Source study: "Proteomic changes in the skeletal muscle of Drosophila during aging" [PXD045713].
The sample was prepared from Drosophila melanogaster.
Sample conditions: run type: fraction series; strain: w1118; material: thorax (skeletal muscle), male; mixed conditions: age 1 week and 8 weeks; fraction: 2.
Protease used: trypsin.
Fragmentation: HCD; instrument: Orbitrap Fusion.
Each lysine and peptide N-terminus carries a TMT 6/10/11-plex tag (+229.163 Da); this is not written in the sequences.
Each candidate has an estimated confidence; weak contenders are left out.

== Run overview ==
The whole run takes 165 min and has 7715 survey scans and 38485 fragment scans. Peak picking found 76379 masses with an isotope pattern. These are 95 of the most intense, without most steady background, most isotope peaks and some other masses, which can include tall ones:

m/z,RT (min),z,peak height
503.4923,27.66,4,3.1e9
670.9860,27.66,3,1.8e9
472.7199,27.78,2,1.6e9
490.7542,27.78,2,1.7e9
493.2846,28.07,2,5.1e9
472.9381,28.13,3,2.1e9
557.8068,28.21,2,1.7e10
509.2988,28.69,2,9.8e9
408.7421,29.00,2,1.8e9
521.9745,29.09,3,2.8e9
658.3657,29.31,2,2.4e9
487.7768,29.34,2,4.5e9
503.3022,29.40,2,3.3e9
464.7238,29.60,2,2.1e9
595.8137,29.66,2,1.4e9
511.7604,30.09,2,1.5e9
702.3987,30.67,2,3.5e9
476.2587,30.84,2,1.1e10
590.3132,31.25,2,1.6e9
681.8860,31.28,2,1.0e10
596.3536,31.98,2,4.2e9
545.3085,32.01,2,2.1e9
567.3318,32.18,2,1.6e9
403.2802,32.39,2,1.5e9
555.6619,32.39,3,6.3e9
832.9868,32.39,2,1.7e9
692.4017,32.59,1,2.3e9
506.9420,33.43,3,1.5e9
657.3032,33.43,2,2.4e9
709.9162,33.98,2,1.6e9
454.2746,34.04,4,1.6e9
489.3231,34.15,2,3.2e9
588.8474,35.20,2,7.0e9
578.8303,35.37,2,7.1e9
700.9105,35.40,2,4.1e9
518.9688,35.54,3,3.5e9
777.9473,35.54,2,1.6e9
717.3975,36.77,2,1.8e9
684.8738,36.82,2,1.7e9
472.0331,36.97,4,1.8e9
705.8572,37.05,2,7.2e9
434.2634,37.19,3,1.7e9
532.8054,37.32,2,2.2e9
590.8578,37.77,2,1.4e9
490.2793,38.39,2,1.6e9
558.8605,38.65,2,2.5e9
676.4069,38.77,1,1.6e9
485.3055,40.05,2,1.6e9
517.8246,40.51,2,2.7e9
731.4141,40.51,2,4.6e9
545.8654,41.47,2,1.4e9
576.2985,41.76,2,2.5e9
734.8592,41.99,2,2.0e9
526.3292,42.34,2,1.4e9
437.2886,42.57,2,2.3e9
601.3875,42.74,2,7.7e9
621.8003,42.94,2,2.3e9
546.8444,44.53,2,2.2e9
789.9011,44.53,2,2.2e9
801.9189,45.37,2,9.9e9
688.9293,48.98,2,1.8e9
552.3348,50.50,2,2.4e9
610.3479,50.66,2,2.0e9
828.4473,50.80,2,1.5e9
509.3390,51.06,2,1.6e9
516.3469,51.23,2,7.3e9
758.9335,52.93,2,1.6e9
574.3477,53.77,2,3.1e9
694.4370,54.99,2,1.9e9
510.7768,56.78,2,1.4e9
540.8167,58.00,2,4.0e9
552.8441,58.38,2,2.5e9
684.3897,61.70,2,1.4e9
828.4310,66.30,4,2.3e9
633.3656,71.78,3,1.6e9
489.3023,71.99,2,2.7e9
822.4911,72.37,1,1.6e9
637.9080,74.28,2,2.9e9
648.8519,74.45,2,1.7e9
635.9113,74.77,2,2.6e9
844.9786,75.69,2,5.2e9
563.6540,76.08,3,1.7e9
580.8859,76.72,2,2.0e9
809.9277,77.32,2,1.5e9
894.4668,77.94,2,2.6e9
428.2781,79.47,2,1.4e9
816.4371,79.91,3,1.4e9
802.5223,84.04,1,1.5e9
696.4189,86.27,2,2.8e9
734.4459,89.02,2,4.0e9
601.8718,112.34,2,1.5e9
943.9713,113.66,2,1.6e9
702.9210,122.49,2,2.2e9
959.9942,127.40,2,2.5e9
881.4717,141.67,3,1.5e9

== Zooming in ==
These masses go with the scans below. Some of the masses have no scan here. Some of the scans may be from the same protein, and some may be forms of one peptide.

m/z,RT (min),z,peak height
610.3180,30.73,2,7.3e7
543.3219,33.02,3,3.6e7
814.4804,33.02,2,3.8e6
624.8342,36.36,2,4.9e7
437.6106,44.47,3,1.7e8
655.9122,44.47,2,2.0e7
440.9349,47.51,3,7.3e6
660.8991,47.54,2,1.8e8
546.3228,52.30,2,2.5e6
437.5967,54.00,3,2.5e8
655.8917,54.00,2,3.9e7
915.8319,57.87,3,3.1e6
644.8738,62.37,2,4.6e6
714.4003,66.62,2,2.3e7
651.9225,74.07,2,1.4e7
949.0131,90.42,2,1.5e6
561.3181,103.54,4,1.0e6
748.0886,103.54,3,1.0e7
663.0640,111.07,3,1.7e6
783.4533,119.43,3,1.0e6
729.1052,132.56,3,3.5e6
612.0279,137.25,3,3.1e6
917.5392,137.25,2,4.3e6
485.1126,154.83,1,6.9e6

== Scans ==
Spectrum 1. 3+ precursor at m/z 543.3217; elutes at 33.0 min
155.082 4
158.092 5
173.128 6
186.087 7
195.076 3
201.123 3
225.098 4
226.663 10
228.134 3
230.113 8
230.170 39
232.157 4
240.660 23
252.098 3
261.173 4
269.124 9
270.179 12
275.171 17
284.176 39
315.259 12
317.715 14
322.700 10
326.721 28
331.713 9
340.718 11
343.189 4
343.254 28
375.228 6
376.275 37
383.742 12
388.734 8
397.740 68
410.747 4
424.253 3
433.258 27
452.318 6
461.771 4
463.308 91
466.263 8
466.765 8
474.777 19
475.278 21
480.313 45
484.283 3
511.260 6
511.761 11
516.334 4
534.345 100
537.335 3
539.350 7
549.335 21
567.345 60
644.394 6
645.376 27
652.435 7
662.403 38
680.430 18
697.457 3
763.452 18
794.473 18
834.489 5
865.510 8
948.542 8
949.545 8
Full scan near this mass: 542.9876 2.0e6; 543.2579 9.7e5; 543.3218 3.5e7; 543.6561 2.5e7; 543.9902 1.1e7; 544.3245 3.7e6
Putative peptide: IHSINATQASK (99%)
Fragment assignments: 376.275 y1, 463.308 y2, 232.157 y2^2, 534.345 y3, 662.403 y4, 763.452 y5, 834.489 y6, 343.254 b1, 480.313 b2, 240.660 b2^2, 567.345 b3, 284.176 b3^2, 680.430 b4, 340.718 b4^2, 794.473 b5, 397.740 b5^2, 865.510 b6, 433.258 b6^2, 516.334 y3-H2O, 644.394 y4-H2O, 645.376 y4-NH3, 322.700 y4-H2O^2, 549.335 b3-H2O, 275.171 b3-H2O^2, 331.713 b4-H2O^2, 388.734 b5-H2O^2, 424.253 b6-H2O^2, 315.259 a1, 452.318 a2, 539.350 a3, 652.435 a4, 158.092 internal NA-CO, 173.128 internal SI-CO, 186.087 internal NA, 201.123 internal SI, 225.098 internal HS, 228.134 internal IN, 230.113 internal TQ, 230.170 intact tag

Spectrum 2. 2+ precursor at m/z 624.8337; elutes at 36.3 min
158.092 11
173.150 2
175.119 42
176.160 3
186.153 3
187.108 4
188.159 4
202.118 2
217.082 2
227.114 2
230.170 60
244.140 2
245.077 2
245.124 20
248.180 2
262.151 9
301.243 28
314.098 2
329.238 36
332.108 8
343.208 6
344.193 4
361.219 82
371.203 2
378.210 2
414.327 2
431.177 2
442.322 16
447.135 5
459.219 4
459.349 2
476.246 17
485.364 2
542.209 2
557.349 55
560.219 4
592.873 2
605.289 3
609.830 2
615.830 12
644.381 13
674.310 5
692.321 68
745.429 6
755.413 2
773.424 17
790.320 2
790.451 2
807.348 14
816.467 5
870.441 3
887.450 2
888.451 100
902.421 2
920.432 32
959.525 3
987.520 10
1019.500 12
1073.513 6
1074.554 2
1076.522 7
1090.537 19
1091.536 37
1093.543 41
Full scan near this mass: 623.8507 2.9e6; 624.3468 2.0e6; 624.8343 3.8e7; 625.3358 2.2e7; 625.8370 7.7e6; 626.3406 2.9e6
Putative peptide: VLDSEDVSR (99%)
Fragment assignments: 175.119 y1, 262.151 y2, 361.219 y3, 476.246 y4, 605.289 y5, 692.321 y6, 807.348 y7, 920.432 y8, 329.238 b1, 442.322 b2, 557.349 b3, 644.381 b4, 773.424 b5, 888.451 b6, 987.520 b7, 1074.554 b8, 158.092 y1-NH3, 244.140 y2-H2O, 245.124 y2-NH3, 343.208 y3-H2O, 344.193 y3-NH3, 459.219 y4-NH3, 674.310 y6-H2O, 790.320 y7-NH3, 902.421 y8-H2O, 755.413 b5-H2O, 870.441 b6-H2O, 301.243 a1, 414.327 a2, 745.429 a5, 959.525 a7, 615.830 prec-H2O^2, 187.108 internal VS, 217.082 internal SE, 245.077 internal ED, 314.098 internal DSE-H2O, 332.108 internal DSE, 431.177 internal SEDV, 447.135 internal DSED, 230.170 intact tag

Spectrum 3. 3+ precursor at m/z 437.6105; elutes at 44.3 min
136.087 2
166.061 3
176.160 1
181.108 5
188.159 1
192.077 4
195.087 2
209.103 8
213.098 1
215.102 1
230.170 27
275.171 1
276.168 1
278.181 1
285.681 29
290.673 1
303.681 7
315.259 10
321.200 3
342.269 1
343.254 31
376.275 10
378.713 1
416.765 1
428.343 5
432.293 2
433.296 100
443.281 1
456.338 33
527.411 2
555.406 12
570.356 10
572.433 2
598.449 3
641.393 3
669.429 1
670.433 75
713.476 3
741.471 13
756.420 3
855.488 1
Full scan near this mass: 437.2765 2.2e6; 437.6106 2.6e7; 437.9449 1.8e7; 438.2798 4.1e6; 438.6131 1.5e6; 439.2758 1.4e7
Putative peptide: LIVDAHGK (99%)
Fragment assignments: 376.275 y1, 433.296 y2, 570.356 y3, 285.681 y3^2, 641.393 y4, 321.200 y4^2, 756.420 y5, 378.713 y5^2, 855.488 y6, 343.254 b1, 456.338 b2, 555.406 b3, 670.433 b4, 741.471 b5, 315.259 a1, 428.343 a2, 527.411 a3, 713.476 a5, 181.108 internal AH-CO, 195.087 internal HG, 209.103 internal AH, 215.102 internal VD, 230.170 intact tag

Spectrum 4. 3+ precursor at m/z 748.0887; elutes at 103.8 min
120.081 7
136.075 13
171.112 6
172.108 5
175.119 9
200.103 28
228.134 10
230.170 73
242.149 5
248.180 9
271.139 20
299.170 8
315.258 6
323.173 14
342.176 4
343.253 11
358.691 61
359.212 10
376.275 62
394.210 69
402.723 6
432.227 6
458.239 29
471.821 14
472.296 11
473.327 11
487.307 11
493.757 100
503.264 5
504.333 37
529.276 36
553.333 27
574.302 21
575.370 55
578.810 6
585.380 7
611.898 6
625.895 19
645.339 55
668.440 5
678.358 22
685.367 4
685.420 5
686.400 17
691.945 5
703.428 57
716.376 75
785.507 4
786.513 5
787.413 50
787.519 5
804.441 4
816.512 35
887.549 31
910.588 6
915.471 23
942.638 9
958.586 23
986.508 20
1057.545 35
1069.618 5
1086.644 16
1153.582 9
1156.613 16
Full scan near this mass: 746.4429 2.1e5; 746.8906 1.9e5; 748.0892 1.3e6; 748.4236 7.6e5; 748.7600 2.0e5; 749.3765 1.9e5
Putative peptide: SDAAAAAQAAVQAAIQAQK (99%)
Fragment assignments: 376.275 y1, 504.333 y2, 575.370 y3, 703.428 y4, 816.512 y5, 887.549 y6, 958.586 y7, 1086.644 y8, 432.227 b2, 503.264 b3, 574.302 b4, 645.339 b5, 716.376 b6, 787.413 b7, 915.471 b8, 986.508 b9, 1057.545 b10, 1156.613 b11, 487.307 y2-NH3, 685.420 y4-H2O, 686.400 y4-NH3, 1069.618 y8-NH3, 171.112 internal AV, 172.108 internal AQ-CO, 200.103 internal AQ, 228.134 internal VQ, 242.149 internal IQ, 271.139 internal AAQ, 299.170 internal AVQ, 342.176 internal AAAQ, 230.170 intact tag

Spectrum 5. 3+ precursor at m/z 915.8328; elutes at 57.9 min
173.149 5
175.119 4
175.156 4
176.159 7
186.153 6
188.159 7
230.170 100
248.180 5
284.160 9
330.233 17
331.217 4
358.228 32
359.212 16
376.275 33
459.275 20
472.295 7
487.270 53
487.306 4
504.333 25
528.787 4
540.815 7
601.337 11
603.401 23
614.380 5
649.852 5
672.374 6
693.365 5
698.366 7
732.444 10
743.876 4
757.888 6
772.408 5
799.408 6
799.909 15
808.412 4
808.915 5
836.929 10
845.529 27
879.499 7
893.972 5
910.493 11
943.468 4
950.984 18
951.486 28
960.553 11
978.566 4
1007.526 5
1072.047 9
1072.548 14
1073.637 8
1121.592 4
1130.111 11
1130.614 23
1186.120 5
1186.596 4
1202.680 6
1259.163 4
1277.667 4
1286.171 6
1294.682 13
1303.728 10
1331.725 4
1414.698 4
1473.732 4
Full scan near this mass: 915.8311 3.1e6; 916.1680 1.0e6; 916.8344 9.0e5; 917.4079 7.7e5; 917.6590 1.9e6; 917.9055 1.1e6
Putative peptide: QEPNSGTNKEEIDLEVQK (99%)
Fragment assignments: 376.275 y1, 504.333 y2, 603.401 y3, 732.444 y4, 845.529 y5, 960.553 y6, 1073.637 y7, 1202.680 y8, 1331.725 y9, 1130.111 y16^2, 358.228 b1, 487.270 b2, 698.366 b4, 943.468 b7, 772.408 b10^2, 836.929 b11^2, 950.984 b13^2, 1007.526 b14^2, 1072.047 b15^2, 487.306 y2-NH3, 1186.120 y17-NH3^2, 330.233 a1, 459.275 a2, 230.170 intact tag, 951.486 b13^2+i, 1072.548 b15^2+i, 1130.614 y16^2+i

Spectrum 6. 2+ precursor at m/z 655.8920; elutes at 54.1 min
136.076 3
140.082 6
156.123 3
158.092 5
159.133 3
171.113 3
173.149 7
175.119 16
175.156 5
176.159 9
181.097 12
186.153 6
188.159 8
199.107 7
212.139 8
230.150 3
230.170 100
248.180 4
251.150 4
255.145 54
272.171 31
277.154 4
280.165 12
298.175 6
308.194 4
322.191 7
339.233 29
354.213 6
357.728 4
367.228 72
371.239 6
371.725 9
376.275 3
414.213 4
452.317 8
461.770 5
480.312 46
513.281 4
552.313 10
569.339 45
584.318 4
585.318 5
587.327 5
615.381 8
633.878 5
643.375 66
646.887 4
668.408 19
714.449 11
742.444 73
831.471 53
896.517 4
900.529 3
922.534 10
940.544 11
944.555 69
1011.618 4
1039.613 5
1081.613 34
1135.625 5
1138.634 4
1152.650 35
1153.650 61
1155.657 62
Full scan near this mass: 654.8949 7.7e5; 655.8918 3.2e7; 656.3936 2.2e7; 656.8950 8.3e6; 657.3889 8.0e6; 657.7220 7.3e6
Putative peptide: HLYVPTVPR (99%)
Fragment assignments: 175.119 y1, 272.171 y2, 371.239 y3, 569.339 y5, 668.408 y6, 831.471 y7, 944.555 y8, 367.228 b1, 480.312 b2, 643.375 b3, 742.444 b4, 371.725 b4^2, 940.544 b6, 1039.613 b7, 158.092 y1-NH3, 255.145 y2-NH3, 354.213 y3-NH3, 552.313 y5-NH3, 922.534 b6-H2O, 461.770 b6-H2O^2, 339.233 a1, 452.317 a2, 615.381 a3, 714.449 a4, 1011.618 a7, 646.887 prec-H2O^2, 171.113 internal PT-CO, 181.097 internal PT-H2O, 199.107 internal PT, 277.154 internal LY, 280.165 internal VPT-H2O, 298.175 internal VPT, 136.076 imm(Y), 230.170 intact tag

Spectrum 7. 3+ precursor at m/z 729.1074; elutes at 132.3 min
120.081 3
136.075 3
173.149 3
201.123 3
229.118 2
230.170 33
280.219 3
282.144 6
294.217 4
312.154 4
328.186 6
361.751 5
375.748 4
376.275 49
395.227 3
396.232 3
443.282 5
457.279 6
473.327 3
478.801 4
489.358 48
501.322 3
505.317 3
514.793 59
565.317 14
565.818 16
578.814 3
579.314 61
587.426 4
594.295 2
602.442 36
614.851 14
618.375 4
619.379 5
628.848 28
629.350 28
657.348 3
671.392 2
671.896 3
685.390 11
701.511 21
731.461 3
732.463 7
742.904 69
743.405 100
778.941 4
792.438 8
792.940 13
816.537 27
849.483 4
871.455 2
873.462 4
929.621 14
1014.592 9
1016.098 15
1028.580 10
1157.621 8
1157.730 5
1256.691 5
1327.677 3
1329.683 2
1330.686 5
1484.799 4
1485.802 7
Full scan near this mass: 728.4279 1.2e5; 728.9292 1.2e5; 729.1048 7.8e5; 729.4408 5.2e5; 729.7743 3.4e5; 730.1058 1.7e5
Putative peptide: KYYDEVLDVLLK (99%)
Fragment assignments: 376.275 y1, 489.358 y2, 602.442 y3, 701.511 y4, 816.537 y5, 929.621 y6, 1157.730 y8, 587.426 b1, 294.217 b1^2, 375.748 b2^2, 457.279 b3^2, 1028.580 b4, 514.793 b4^2, 1157.621 b5, 579.314 b5^2, 1256.691 b6, 628.848 b6^2, 685.390 b7^2, 1484.799 b8, 742.904 b8^2, 792.438 b9^2, 201.123 internal EV-CO, 229.118 internal EV, 328.186 internal VLD, 136.075 imm(Y), 230.170 intact tag, 629.350 b6^2+i, 743.405 b8^2+i, 792.940 b9^2+i, 1485.802 b8+i

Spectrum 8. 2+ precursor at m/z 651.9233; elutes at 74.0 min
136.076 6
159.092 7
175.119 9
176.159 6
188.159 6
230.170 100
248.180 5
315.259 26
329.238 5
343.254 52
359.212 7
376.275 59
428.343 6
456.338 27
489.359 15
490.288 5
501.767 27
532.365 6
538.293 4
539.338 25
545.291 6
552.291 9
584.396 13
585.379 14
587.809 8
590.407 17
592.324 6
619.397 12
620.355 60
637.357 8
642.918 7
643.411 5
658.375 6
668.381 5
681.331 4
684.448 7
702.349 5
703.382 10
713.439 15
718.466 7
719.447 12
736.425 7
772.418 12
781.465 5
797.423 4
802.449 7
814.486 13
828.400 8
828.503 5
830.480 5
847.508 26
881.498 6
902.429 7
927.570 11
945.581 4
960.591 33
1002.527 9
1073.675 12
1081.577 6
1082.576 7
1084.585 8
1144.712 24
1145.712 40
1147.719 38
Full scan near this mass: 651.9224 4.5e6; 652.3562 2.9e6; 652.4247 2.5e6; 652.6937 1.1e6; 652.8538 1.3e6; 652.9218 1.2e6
Putative peptide: LLQETLK (80%) or LLEQTLK (5%)
More than one sequence is compatible with the scan.
Fragment assignments under the best match: 376.275 y1, 489.359 y2, 590.407 y3, 719.447 y4, 847.508 y5, 960.591 y6, 343.254 b1, 456.338 b2, 584.396 b3, 713.439 b4, 814.486 b5, 927.570 b6, 830.480 y5-NH3, 315.259 a1, 428.343 a2, 642.918 prec-H2O^2, 643.411 prec-NH3^2, 230.170 intact tag

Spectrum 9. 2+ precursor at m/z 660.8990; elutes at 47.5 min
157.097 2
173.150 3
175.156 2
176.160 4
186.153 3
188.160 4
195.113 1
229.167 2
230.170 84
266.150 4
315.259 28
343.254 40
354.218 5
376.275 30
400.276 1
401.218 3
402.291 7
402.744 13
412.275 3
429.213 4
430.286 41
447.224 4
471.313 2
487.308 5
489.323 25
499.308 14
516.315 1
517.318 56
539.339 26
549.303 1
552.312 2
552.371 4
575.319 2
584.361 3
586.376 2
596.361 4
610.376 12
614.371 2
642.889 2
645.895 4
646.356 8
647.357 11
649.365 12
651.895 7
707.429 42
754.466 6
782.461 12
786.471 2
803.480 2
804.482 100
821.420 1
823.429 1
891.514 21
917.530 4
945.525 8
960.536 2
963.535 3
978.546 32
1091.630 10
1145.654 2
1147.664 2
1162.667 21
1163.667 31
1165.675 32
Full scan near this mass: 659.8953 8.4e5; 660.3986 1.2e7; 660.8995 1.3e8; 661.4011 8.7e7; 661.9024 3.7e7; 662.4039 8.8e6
Putative peptide: LSSPPAYK (99%)
Fragment assignments: 376.275 y1, 539.339 y2, 610.376 y3, 707.429 y4, 354.218 y4^2, 804.482 y5, 402.744 y5^2, 891.514 y6, 978.546 y7, 343.254 b1, 430.286 b2, 517.318 b3, 614.371 b4, 782.461 b6, 945.525 b7, 960.536 y7-H2O, 412.275 b2-H2O, 499.308 b3-H2O, 596.361 b4-H2O, 315.259 a1, 402.291 a2, 489.323 a3, 586.376 a4, 754.466 a6, 917.530 a7, 651.895 prec-H2O^2, 195.113 internal PP, 266.150 internal PPA, 429.213 internal PPAY, 230.170 intact tag

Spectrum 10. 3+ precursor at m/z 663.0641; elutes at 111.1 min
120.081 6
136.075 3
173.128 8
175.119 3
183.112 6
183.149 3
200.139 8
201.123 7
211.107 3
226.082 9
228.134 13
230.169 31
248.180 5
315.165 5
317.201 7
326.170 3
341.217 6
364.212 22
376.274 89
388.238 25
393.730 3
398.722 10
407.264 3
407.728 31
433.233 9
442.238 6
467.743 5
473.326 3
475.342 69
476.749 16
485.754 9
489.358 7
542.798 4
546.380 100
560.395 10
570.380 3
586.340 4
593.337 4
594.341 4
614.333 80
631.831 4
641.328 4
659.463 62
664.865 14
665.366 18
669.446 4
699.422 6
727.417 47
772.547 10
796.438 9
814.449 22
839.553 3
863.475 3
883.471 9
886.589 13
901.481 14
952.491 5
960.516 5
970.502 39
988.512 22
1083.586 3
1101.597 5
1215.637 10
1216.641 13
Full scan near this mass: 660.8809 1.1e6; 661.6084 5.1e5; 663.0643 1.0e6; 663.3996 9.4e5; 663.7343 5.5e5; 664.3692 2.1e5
Putative peptide: SAPELSSSINLLAVK (99%)
Fragment assignments: 376.274 y1, 475.342 y2, 546.380 y3, 659.463 y4, 772.547 y5, 886.589 y6, 317.201 b1, 388.238 b2, 614.333 b4, 727.417 b5, 814.449 b6, 901.481 b7, 988.512 b8, 1101.597 b9, 1215.637 b10, 796.438 b6-H2O, 883.471 b7-H2O, 970.502 b8-H2O, 1083.586 b9-H2O, 586.340 a4, 699.422 a5, 960.516 a8, 173.128 internal LS-CO, 183.112 internal LS-H2O, 200.139 internal IN-CO, 201.123 internal LS, 228.134 internal IN, 315.165 internal SIN, 341.217 internal INL, 230.169 intact tag, 1216.641 b10+i

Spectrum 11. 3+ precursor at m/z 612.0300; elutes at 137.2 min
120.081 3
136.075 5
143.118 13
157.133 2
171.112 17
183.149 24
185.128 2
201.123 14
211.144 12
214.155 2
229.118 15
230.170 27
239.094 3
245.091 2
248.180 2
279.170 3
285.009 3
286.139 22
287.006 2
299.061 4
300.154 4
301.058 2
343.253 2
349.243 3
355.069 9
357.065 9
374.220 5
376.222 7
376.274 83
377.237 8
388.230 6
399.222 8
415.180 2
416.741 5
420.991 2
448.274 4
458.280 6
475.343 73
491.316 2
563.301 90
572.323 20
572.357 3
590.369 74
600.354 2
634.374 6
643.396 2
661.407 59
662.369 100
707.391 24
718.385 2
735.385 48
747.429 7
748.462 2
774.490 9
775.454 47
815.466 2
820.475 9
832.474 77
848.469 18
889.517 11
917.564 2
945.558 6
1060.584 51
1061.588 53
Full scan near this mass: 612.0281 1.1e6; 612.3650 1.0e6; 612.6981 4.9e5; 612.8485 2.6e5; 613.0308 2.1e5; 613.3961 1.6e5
Putative peptide: FADVLGLDLADVK (99%)
Fragment assignments: 376.274 y1, 475.343 y2, 590.369 y3, 661.407 y4, 774.490 y5, 889.517 y6, 377.237 b1, 448.274 b2, 563.301 b3, 662.369 b4, 775.454 b5, 832.474 b6, 945.558 b7, 1060.584 b8, 572.357 y3-H2O, 643.396 y4-H2O, 349.243 a1, 634.374 a4, 917.564 a7, 143.118 internal LG-CO, 157.133 internal LA-CO, 171.112 internal LG, 185.128 internal LA, 201.123 internal LD-CO, 229.118 internal LD, 286.139 internal ADV, 300.154 internal DLA, 399.222 internal ADVL, 415.180 internal DLAD, 120.081 imm(F), 230.170 intact tag, 1061.588 b8+i

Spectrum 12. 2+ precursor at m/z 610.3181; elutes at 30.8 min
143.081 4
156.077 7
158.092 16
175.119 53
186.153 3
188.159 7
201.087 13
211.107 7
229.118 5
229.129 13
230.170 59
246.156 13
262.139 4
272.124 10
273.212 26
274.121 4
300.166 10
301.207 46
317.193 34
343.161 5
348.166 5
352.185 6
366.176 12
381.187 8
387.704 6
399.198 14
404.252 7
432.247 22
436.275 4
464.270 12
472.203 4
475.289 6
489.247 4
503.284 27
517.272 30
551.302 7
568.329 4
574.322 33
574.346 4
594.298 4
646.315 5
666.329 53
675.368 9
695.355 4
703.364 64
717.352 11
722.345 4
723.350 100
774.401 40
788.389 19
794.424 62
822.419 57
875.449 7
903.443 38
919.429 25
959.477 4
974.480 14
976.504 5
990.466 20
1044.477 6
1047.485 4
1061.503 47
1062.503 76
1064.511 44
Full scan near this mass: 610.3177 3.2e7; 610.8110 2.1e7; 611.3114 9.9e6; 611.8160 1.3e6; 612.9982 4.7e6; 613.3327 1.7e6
Putative peptide: AMAAEAEAAR (99%)
Fragment assignments: 175.119 y1, 246.156 y2, 317.193 y3, 517.272 y5, 646.315 y6, 717.352 y7, 788.389 y8, 919.429 y9, 301.207 b1, 432.247 b2, 503.284 b3, 574.322 b4, 703.364 b5, 774.401 b6, 903.443 b7, 974.480 b8, 158.092 y1-NH3, 229.129 y2-NH3, 300.166 y3-NH3, 273.212 a1, 404.252 a2, 475.289 a3, 675.368 a5, 875.449 a7, 143.081 internal AA, 201.087 internal AE, 272.124 internal AAE, 274.121 internal MAA, 343.161 internal AAEA, 230.170 intact tag

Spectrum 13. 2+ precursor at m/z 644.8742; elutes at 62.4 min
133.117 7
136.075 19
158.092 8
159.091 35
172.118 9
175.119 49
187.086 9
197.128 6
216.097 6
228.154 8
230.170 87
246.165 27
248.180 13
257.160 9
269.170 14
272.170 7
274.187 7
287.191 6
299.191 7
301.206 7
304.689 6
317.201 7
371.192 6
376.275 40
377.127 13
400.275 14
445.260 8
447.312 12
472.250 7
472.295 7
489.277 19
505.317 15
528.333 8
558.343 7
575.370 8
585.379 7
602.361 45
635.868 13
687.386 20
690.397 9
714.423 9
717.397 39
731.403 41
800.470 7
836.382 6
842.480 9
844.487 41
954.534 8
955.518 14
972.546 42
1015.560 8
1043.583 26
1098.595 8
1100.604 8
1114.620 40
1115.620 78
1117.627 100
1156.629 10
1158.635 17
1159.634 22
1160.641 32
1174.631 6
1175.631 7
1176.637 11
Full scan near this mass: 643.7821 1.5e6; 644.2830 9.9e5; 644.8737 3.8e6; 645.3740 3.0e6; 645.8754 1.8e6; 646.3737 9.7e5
Putative peptide: SQLEEPK (80%) or SQLEPEK (5%)
These differ by one swap of neighbours.
Fragment assignments under the best match: 376.275 y1, 731.403 y4, 844.487 y5, 972.546 y6, 317.201 b1, 445.260 b2, 558.343 b3, 687.386 b4, 954.534 y6-H2O, 955.518 y6-NH3, 635.868 prec-H2O^2, 371.192 internal QLE, 230.170 intact tag

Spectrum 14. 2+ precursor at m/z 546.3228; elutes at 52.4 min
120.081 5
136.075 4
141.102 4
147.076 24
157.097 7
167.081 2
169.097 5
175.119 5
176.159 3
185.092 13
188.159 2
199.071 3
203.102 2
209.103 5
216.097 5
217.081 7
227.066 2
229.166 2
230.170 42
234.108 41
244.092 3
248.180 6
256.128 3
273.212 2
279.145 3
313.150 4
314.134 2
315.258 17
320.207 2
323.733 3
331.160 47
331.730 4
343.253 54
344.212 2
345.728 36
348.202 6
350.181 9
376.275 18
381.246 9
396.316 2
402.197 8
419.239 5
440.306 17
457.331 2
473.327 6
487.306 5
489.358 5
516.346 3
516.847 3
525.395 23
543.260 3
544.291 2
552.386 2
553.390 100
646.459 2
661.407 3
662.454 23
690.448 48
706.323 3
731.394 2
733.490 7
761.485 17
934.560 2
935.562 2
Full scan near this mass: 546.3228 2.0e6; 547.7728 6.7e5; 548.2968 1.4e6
Putative peptide: LPIHAPSQ (95%)
Fragment assignments: 147.076 y1, 234.108 y2, 331.160 y3, 402.197 y4, 343.253 b1, 440.306 b2, 553.390 b3, 690.448 b4, 345.728 b4^2, 761.485 b5, 381.246 b5^2, 216.097 y2-H2O, 217.081 y2-NH3, 313.150 y3-H2O, 314.134 y3-NH3, 315.258 a1, 525.395 a3, 662.454 a4, 733.490 a5, 141.102 internal AP-CO, 157.097 internal PS-CO, 167.081 internal PS-H2O, 169.097 internal AP, 185.092 internal PS, 209.103 internal HA, 256.128 internal APS, 348.202 internal PIH, 419.239 internal PIHA, 230.170 intact tag

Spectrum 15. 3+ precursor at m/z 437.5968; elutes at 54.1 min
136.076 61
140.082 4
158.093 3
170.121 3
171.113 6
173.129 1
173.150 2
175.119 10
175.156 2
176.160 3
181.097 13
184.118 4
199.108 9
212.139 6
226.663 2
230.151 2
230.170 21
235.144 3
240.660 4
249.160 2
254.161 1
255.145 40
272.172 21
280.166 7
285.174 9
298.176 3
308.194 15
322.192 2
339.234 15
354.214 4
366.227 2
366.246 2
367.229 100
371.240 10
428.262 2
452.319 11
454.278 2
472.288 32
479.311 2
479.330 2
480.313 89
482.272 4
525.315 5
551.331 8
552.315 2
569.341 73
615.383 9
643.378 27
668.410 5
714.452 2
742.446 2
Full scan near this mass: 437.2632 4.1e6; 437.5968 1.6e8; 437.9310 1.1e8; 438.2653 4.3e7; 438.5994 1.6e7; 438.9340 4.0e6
The same neutral mass as scan 6, in a different charge state and at about the same time. Recurring here: that scan's b2, b3, b4, y1, y2, y3, y5 and y6.
Putative peptide: HLYVPTVPR (99%)
Fragment assignments: 175.119 y1, 272.172 y2, 371.240 y3, 472.288 y4, 569.341 y5, 285.174 y5^2, 668.410 y6, 367.229 b1, 184.118 b1^2, 480.313 b2, 240.660 b2^2, 643.378 b3, 322.192 b3^2, 742.446 b4, 158.093 y1-NH3, 254.161 y2-H2O, 255.145 y2-NH3, 354.214 y3-NH3, 454.278 y4-H2O, 551.331 y5-H2O, 552.315 y5-NH3, 339.234 a1, 452.319 a2, 615.383 a3, 714.452 a4, 171.113 internal PT-CO, 181.097 internal PT-H2O, 199.108 internal PT, 280.166 internal VPT-H2O, 298.176 internal VPT, 136.076 imm(Y), 230.170 intact tag

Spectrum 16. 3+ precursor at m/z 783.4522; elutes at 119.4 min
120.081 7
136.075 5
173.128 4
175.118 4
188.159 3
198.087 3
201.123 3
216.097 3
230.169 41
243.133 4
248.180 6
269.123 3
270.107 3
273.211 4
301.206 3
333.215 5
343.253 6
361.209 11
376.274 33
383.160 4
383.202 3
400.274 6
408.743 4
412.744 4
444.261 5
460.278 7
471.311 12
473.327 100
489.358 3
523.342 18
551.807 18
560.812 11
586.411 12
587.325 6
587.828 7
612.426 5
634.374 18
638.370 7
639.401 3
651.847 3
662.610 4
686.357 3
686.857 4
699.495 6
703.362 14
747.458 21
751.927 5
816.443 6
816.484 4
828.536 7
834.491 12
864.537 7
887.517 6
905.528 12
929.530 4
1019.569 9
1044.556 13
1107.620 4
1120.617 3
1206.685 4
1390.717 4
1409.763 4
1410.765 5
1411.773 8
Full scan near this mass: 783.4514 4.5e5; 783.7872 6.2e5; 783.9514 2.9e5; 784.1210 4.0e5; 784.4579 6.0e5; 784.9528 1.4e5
Putative peptide: AVAYLSANTAESIELLPK (99%)
Fragment assignments: 376.274 y1, 473.327 y2, 586.411 y3, 699.495 y4, 828.536 y5, 301.206 b1, 400.274 b2, 471.311 b3, 634.374 b4, 747.458 b5, 834.491 b6, 905.528 b7, 1019.569 b8, 1120.617 b9, 816.484 b6-H2O, 887.517 b7-H2O, 273.211 a1, 173.128 internal LS-CO, 198.087 internal NT-H2O, 201.123 internal LS, 216.097 internal NT, 243.133 internal IE, 136.075 imm(Y), 230.169 intact tag

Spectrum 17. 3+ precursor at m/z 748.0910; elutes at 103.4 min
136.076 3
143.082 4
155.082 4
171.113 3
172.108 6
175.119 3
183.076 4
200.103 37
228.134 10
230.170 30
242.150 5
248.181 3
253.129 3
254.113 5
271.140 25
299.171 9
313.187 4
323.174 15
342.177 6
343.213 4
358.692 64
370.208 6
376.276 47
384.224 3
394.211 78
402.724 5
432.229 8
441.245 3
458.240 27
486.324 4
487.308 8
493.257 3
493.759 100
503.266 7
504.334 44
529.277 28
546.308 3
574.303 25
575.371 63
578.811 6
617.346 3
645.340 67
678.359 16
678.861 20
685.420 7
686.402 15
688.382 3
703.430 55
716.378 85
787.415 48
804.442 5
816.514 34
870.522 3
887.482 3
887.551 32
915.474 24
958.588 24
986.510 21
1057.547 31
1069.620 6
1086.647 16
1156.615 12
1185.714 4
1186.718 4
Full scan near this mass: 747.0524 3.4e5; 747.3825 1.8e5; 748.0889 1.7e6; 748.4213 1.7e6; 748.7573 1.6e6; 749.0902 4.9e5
The same precursor as scan 4 and at about the same time. Shared peaks include that scan's y1, y2, y3, y4, y5, y6, y7 and y8.
Putative peptide: SDAAAAAQAAVQAAIQAQK (99%)
Fragment assignments: 376.276 y1, 504.334 y2, 575.371 y3, 703.430 y4, 816.514 y5, 887.551 y6, 958.588 y7, 1086.647 y8, 1185.714 y9, 432.229 b2, 503.266 b3, 574.303 b4, 645.340 b5, 716.378 b6, 787.415 b7, 915.474 b8, 986.510 b9, 1057.547 b10, 1156.615 b11, 486.324 y2-H2O, 487.308 y2-NH3, 685.420 y4-H2O, 686.402 y4-NH3, 870.522 y6-NH3, 1069.620 y8-NH3, 546.308 a4, 617.346 a5, 688.382 a6, 887.482 a8, 143.082 internal AA, 171.113 internal AV, 172.108 internal AQ-CO, 200.103 internal AQ, 228.134 internal VQ, 242.150 internal IQ, 271.140 internal AAQ, 299.171 internal AVQ, 313.187 internal AIQ, 342.177 internal AAAQ, 370.208 internal QAAV, 384.224 internal QAAI, 441.245 internal IQAQ, 230.170 intact tag, 1186.718 y9+i

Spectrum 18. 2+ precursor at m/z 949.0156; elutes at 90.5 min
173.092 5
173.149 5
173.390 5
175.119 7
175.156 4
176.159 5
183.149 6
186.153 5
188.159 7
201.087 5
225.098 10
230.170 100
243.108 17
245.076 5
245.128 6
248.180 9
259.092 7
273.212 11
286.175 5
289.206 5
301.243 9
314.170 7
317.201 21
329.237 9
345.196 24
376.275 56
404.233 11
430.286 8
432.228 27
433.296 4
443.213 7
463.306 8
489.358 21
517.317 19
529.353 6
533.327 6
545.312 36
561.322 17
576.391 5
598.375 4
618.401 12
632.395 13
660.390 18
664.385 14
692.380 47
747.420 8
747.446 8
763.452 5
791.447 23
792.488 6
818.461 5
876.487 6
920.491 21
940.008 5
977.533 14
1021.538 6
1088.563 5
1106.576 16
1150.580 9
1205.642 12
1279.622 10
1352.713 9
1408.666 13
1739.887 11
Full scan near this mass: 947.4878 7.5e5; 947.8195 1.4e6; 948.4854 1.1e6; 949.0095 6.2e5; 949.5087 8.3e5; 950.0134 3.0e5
Putative peptide: DSLFVETEEEIK (99%)
Fragment assignments: 376.275 y1, 489.358 y2, 618.401 y3, 747.446 y4, 876.487 y5, 977.533 y6, 1106.576 y7, 1205.642 y8, 1352.713 y9, 345.196 b1, 432.228 b2, 545.312 b3, 692.380 b4, 791.447 b5, 920.491 b6, 1021.538 b7, 1150.580 b8, 1279.622 b9, 1408.666 b10, 1088.563 y7-H2O, 317.201 a1, 404.233 a2, 517.317 a3, 664.385 a4, 763.452 a5, 940.008 prec-H2O^2, 259.092 internal EE, 230.170 intact tag

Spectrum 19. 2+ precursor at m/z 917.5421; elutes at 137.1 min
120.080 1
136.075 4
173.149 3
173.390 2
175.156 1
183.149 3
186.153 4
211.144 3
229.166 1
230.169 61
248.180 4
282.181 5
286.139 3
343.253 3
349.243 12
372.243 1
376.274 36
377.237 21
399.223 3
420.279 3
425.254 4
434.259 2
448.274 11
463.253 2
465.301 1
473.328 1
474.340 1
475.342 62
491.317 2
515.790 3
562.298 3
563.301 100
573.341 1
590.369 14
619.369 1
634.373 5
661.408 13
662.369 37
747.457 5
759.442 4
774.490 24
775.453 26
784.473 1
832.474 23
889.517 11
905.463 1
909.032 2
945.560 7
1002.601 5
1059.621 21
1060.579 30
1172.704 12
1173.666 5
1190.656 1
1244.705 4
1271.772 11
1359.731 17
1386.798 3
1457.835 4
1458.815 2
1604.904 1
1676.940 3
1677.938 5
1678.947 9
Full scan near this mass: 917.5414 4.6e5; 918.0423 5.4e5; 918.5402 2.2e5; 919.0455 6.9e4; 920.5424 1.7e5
Same neutral mass as scan 11, at another charge and at about the same time. Recurring here: scan 11's b7, b8, y1, y2, y3, y4, y5 and y6.
Putative peptide: FADVLGLDLADVK (99%)
Fragment assignments: 376.274 y1, 475.342 y2, 590.369 y3, 661.408 y4, 774.490 y5, 889.517 y6, 1002.601 y7, 1059.621 y8, 1172.704 y9, 1271.772 y10, 1386.798 y11, 1457.835 y12, 377.237 b1, 448.274 b2, 563.301 b3, 662.369 b4, 775.453 b5, 832.474 b6, 945.560 b7, 1060.579 b8, 1173.666 b9, 1244.705 b10, 1359.731 b11, 573.341 y3-NH3, 349.243 a1, 420.279 a2, 634.373 a4, 747.457 a5, 909.032 prec-NH3^2, 286.139 internal ADV, 399.223 internal ADVL, 120.080 imm(F), 230.169 intact tag

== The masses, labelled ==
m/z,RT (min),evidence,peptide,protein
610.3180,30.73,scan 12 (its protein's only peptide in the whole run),AMAAEAEAAR,Mec2 (rests on one peptide)
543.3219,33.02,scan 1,IHSINATQASK,Tkt
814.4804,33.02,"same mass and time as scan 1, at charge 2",IHSINATQASK,Tkt
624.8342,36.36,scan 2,VLDSEDVSR,"Thin, isoform C (B7YZK8)"
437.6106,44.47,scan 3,LIVDAHGK,CCT7
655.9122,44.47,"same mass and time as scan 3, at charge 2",LIVDAHGK,CCT7
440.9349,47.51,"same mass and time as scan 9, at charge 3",LSSPPAYK,Tkt
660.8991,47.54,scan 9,LSSPPAYK,Tkt
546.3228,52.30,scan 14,LPIHAPSQ,"Uncharacterized protein, isoform G (A0A0B4KFY8)"
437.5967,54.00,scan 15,HLYVPTVPR,Tkt
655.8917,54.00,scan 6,HLYVPTVPR,Tkt
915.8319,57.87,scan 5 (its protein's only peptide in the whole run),QEPNSGTNKEEIDLEVQK,MED28 (rests on one peptide)
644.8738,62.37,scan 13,SQLEEPK (uncertain),"Uncharacterized protein, isoform G (A0A0B4KFY8), if the peptide is right"
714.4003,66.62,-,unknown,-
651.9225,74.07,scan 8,LLQETLK (uncertain),-
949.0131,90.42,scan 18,DSLFVETEEEIK,Ktch
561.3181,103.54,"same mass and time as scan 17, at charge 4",SDAAAAAQAAVQAAIQAQK,"Thin, isoform C (B7YZK8)"
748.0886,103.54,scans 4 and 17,SDAAAAAQAAVQAAIQAQK,"Thin, isoform C (B7YZK8)"
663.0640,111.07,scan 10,SAPELSSSINLLAVK,Ktch
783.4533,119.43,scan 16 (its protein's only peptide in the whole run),AVAYLSANTAESIELLPK,Tep4 (rests on one peptide)
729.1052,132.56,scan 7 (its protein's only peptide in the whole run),KYYDEVLDVLLK,LD40450p (Q9VP51) (rests on one peptide)
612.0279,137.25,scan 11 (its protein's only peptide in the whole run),FADVLGLDLADVK,Gbs-76A (rests on one peptide)
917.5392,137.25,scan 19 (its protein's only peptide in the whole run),FADVLGLDLADVK,Gbs-76A (rests on one peptide)
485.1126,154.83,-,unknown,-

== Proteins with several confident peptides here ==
- Scans 1, 6, 9 and 15: 3 peptides of transketolase (Tkt, Q9VHN7). These scans cover residues 23-33, 307-314 and 590-598 of its 626 residues.
- Scans 2, 4 and 17: 2 peptides of Thin, isoform C (tn, B7YZK8). These scans cover residues 427-435 and 466-484 of its 1517 residues.
- Scans 10 and 18: 2 peptides of AT07595p (Ktch, Q8T4B2). These scans cover residues 136-150 and 347-358 of its 755 residues.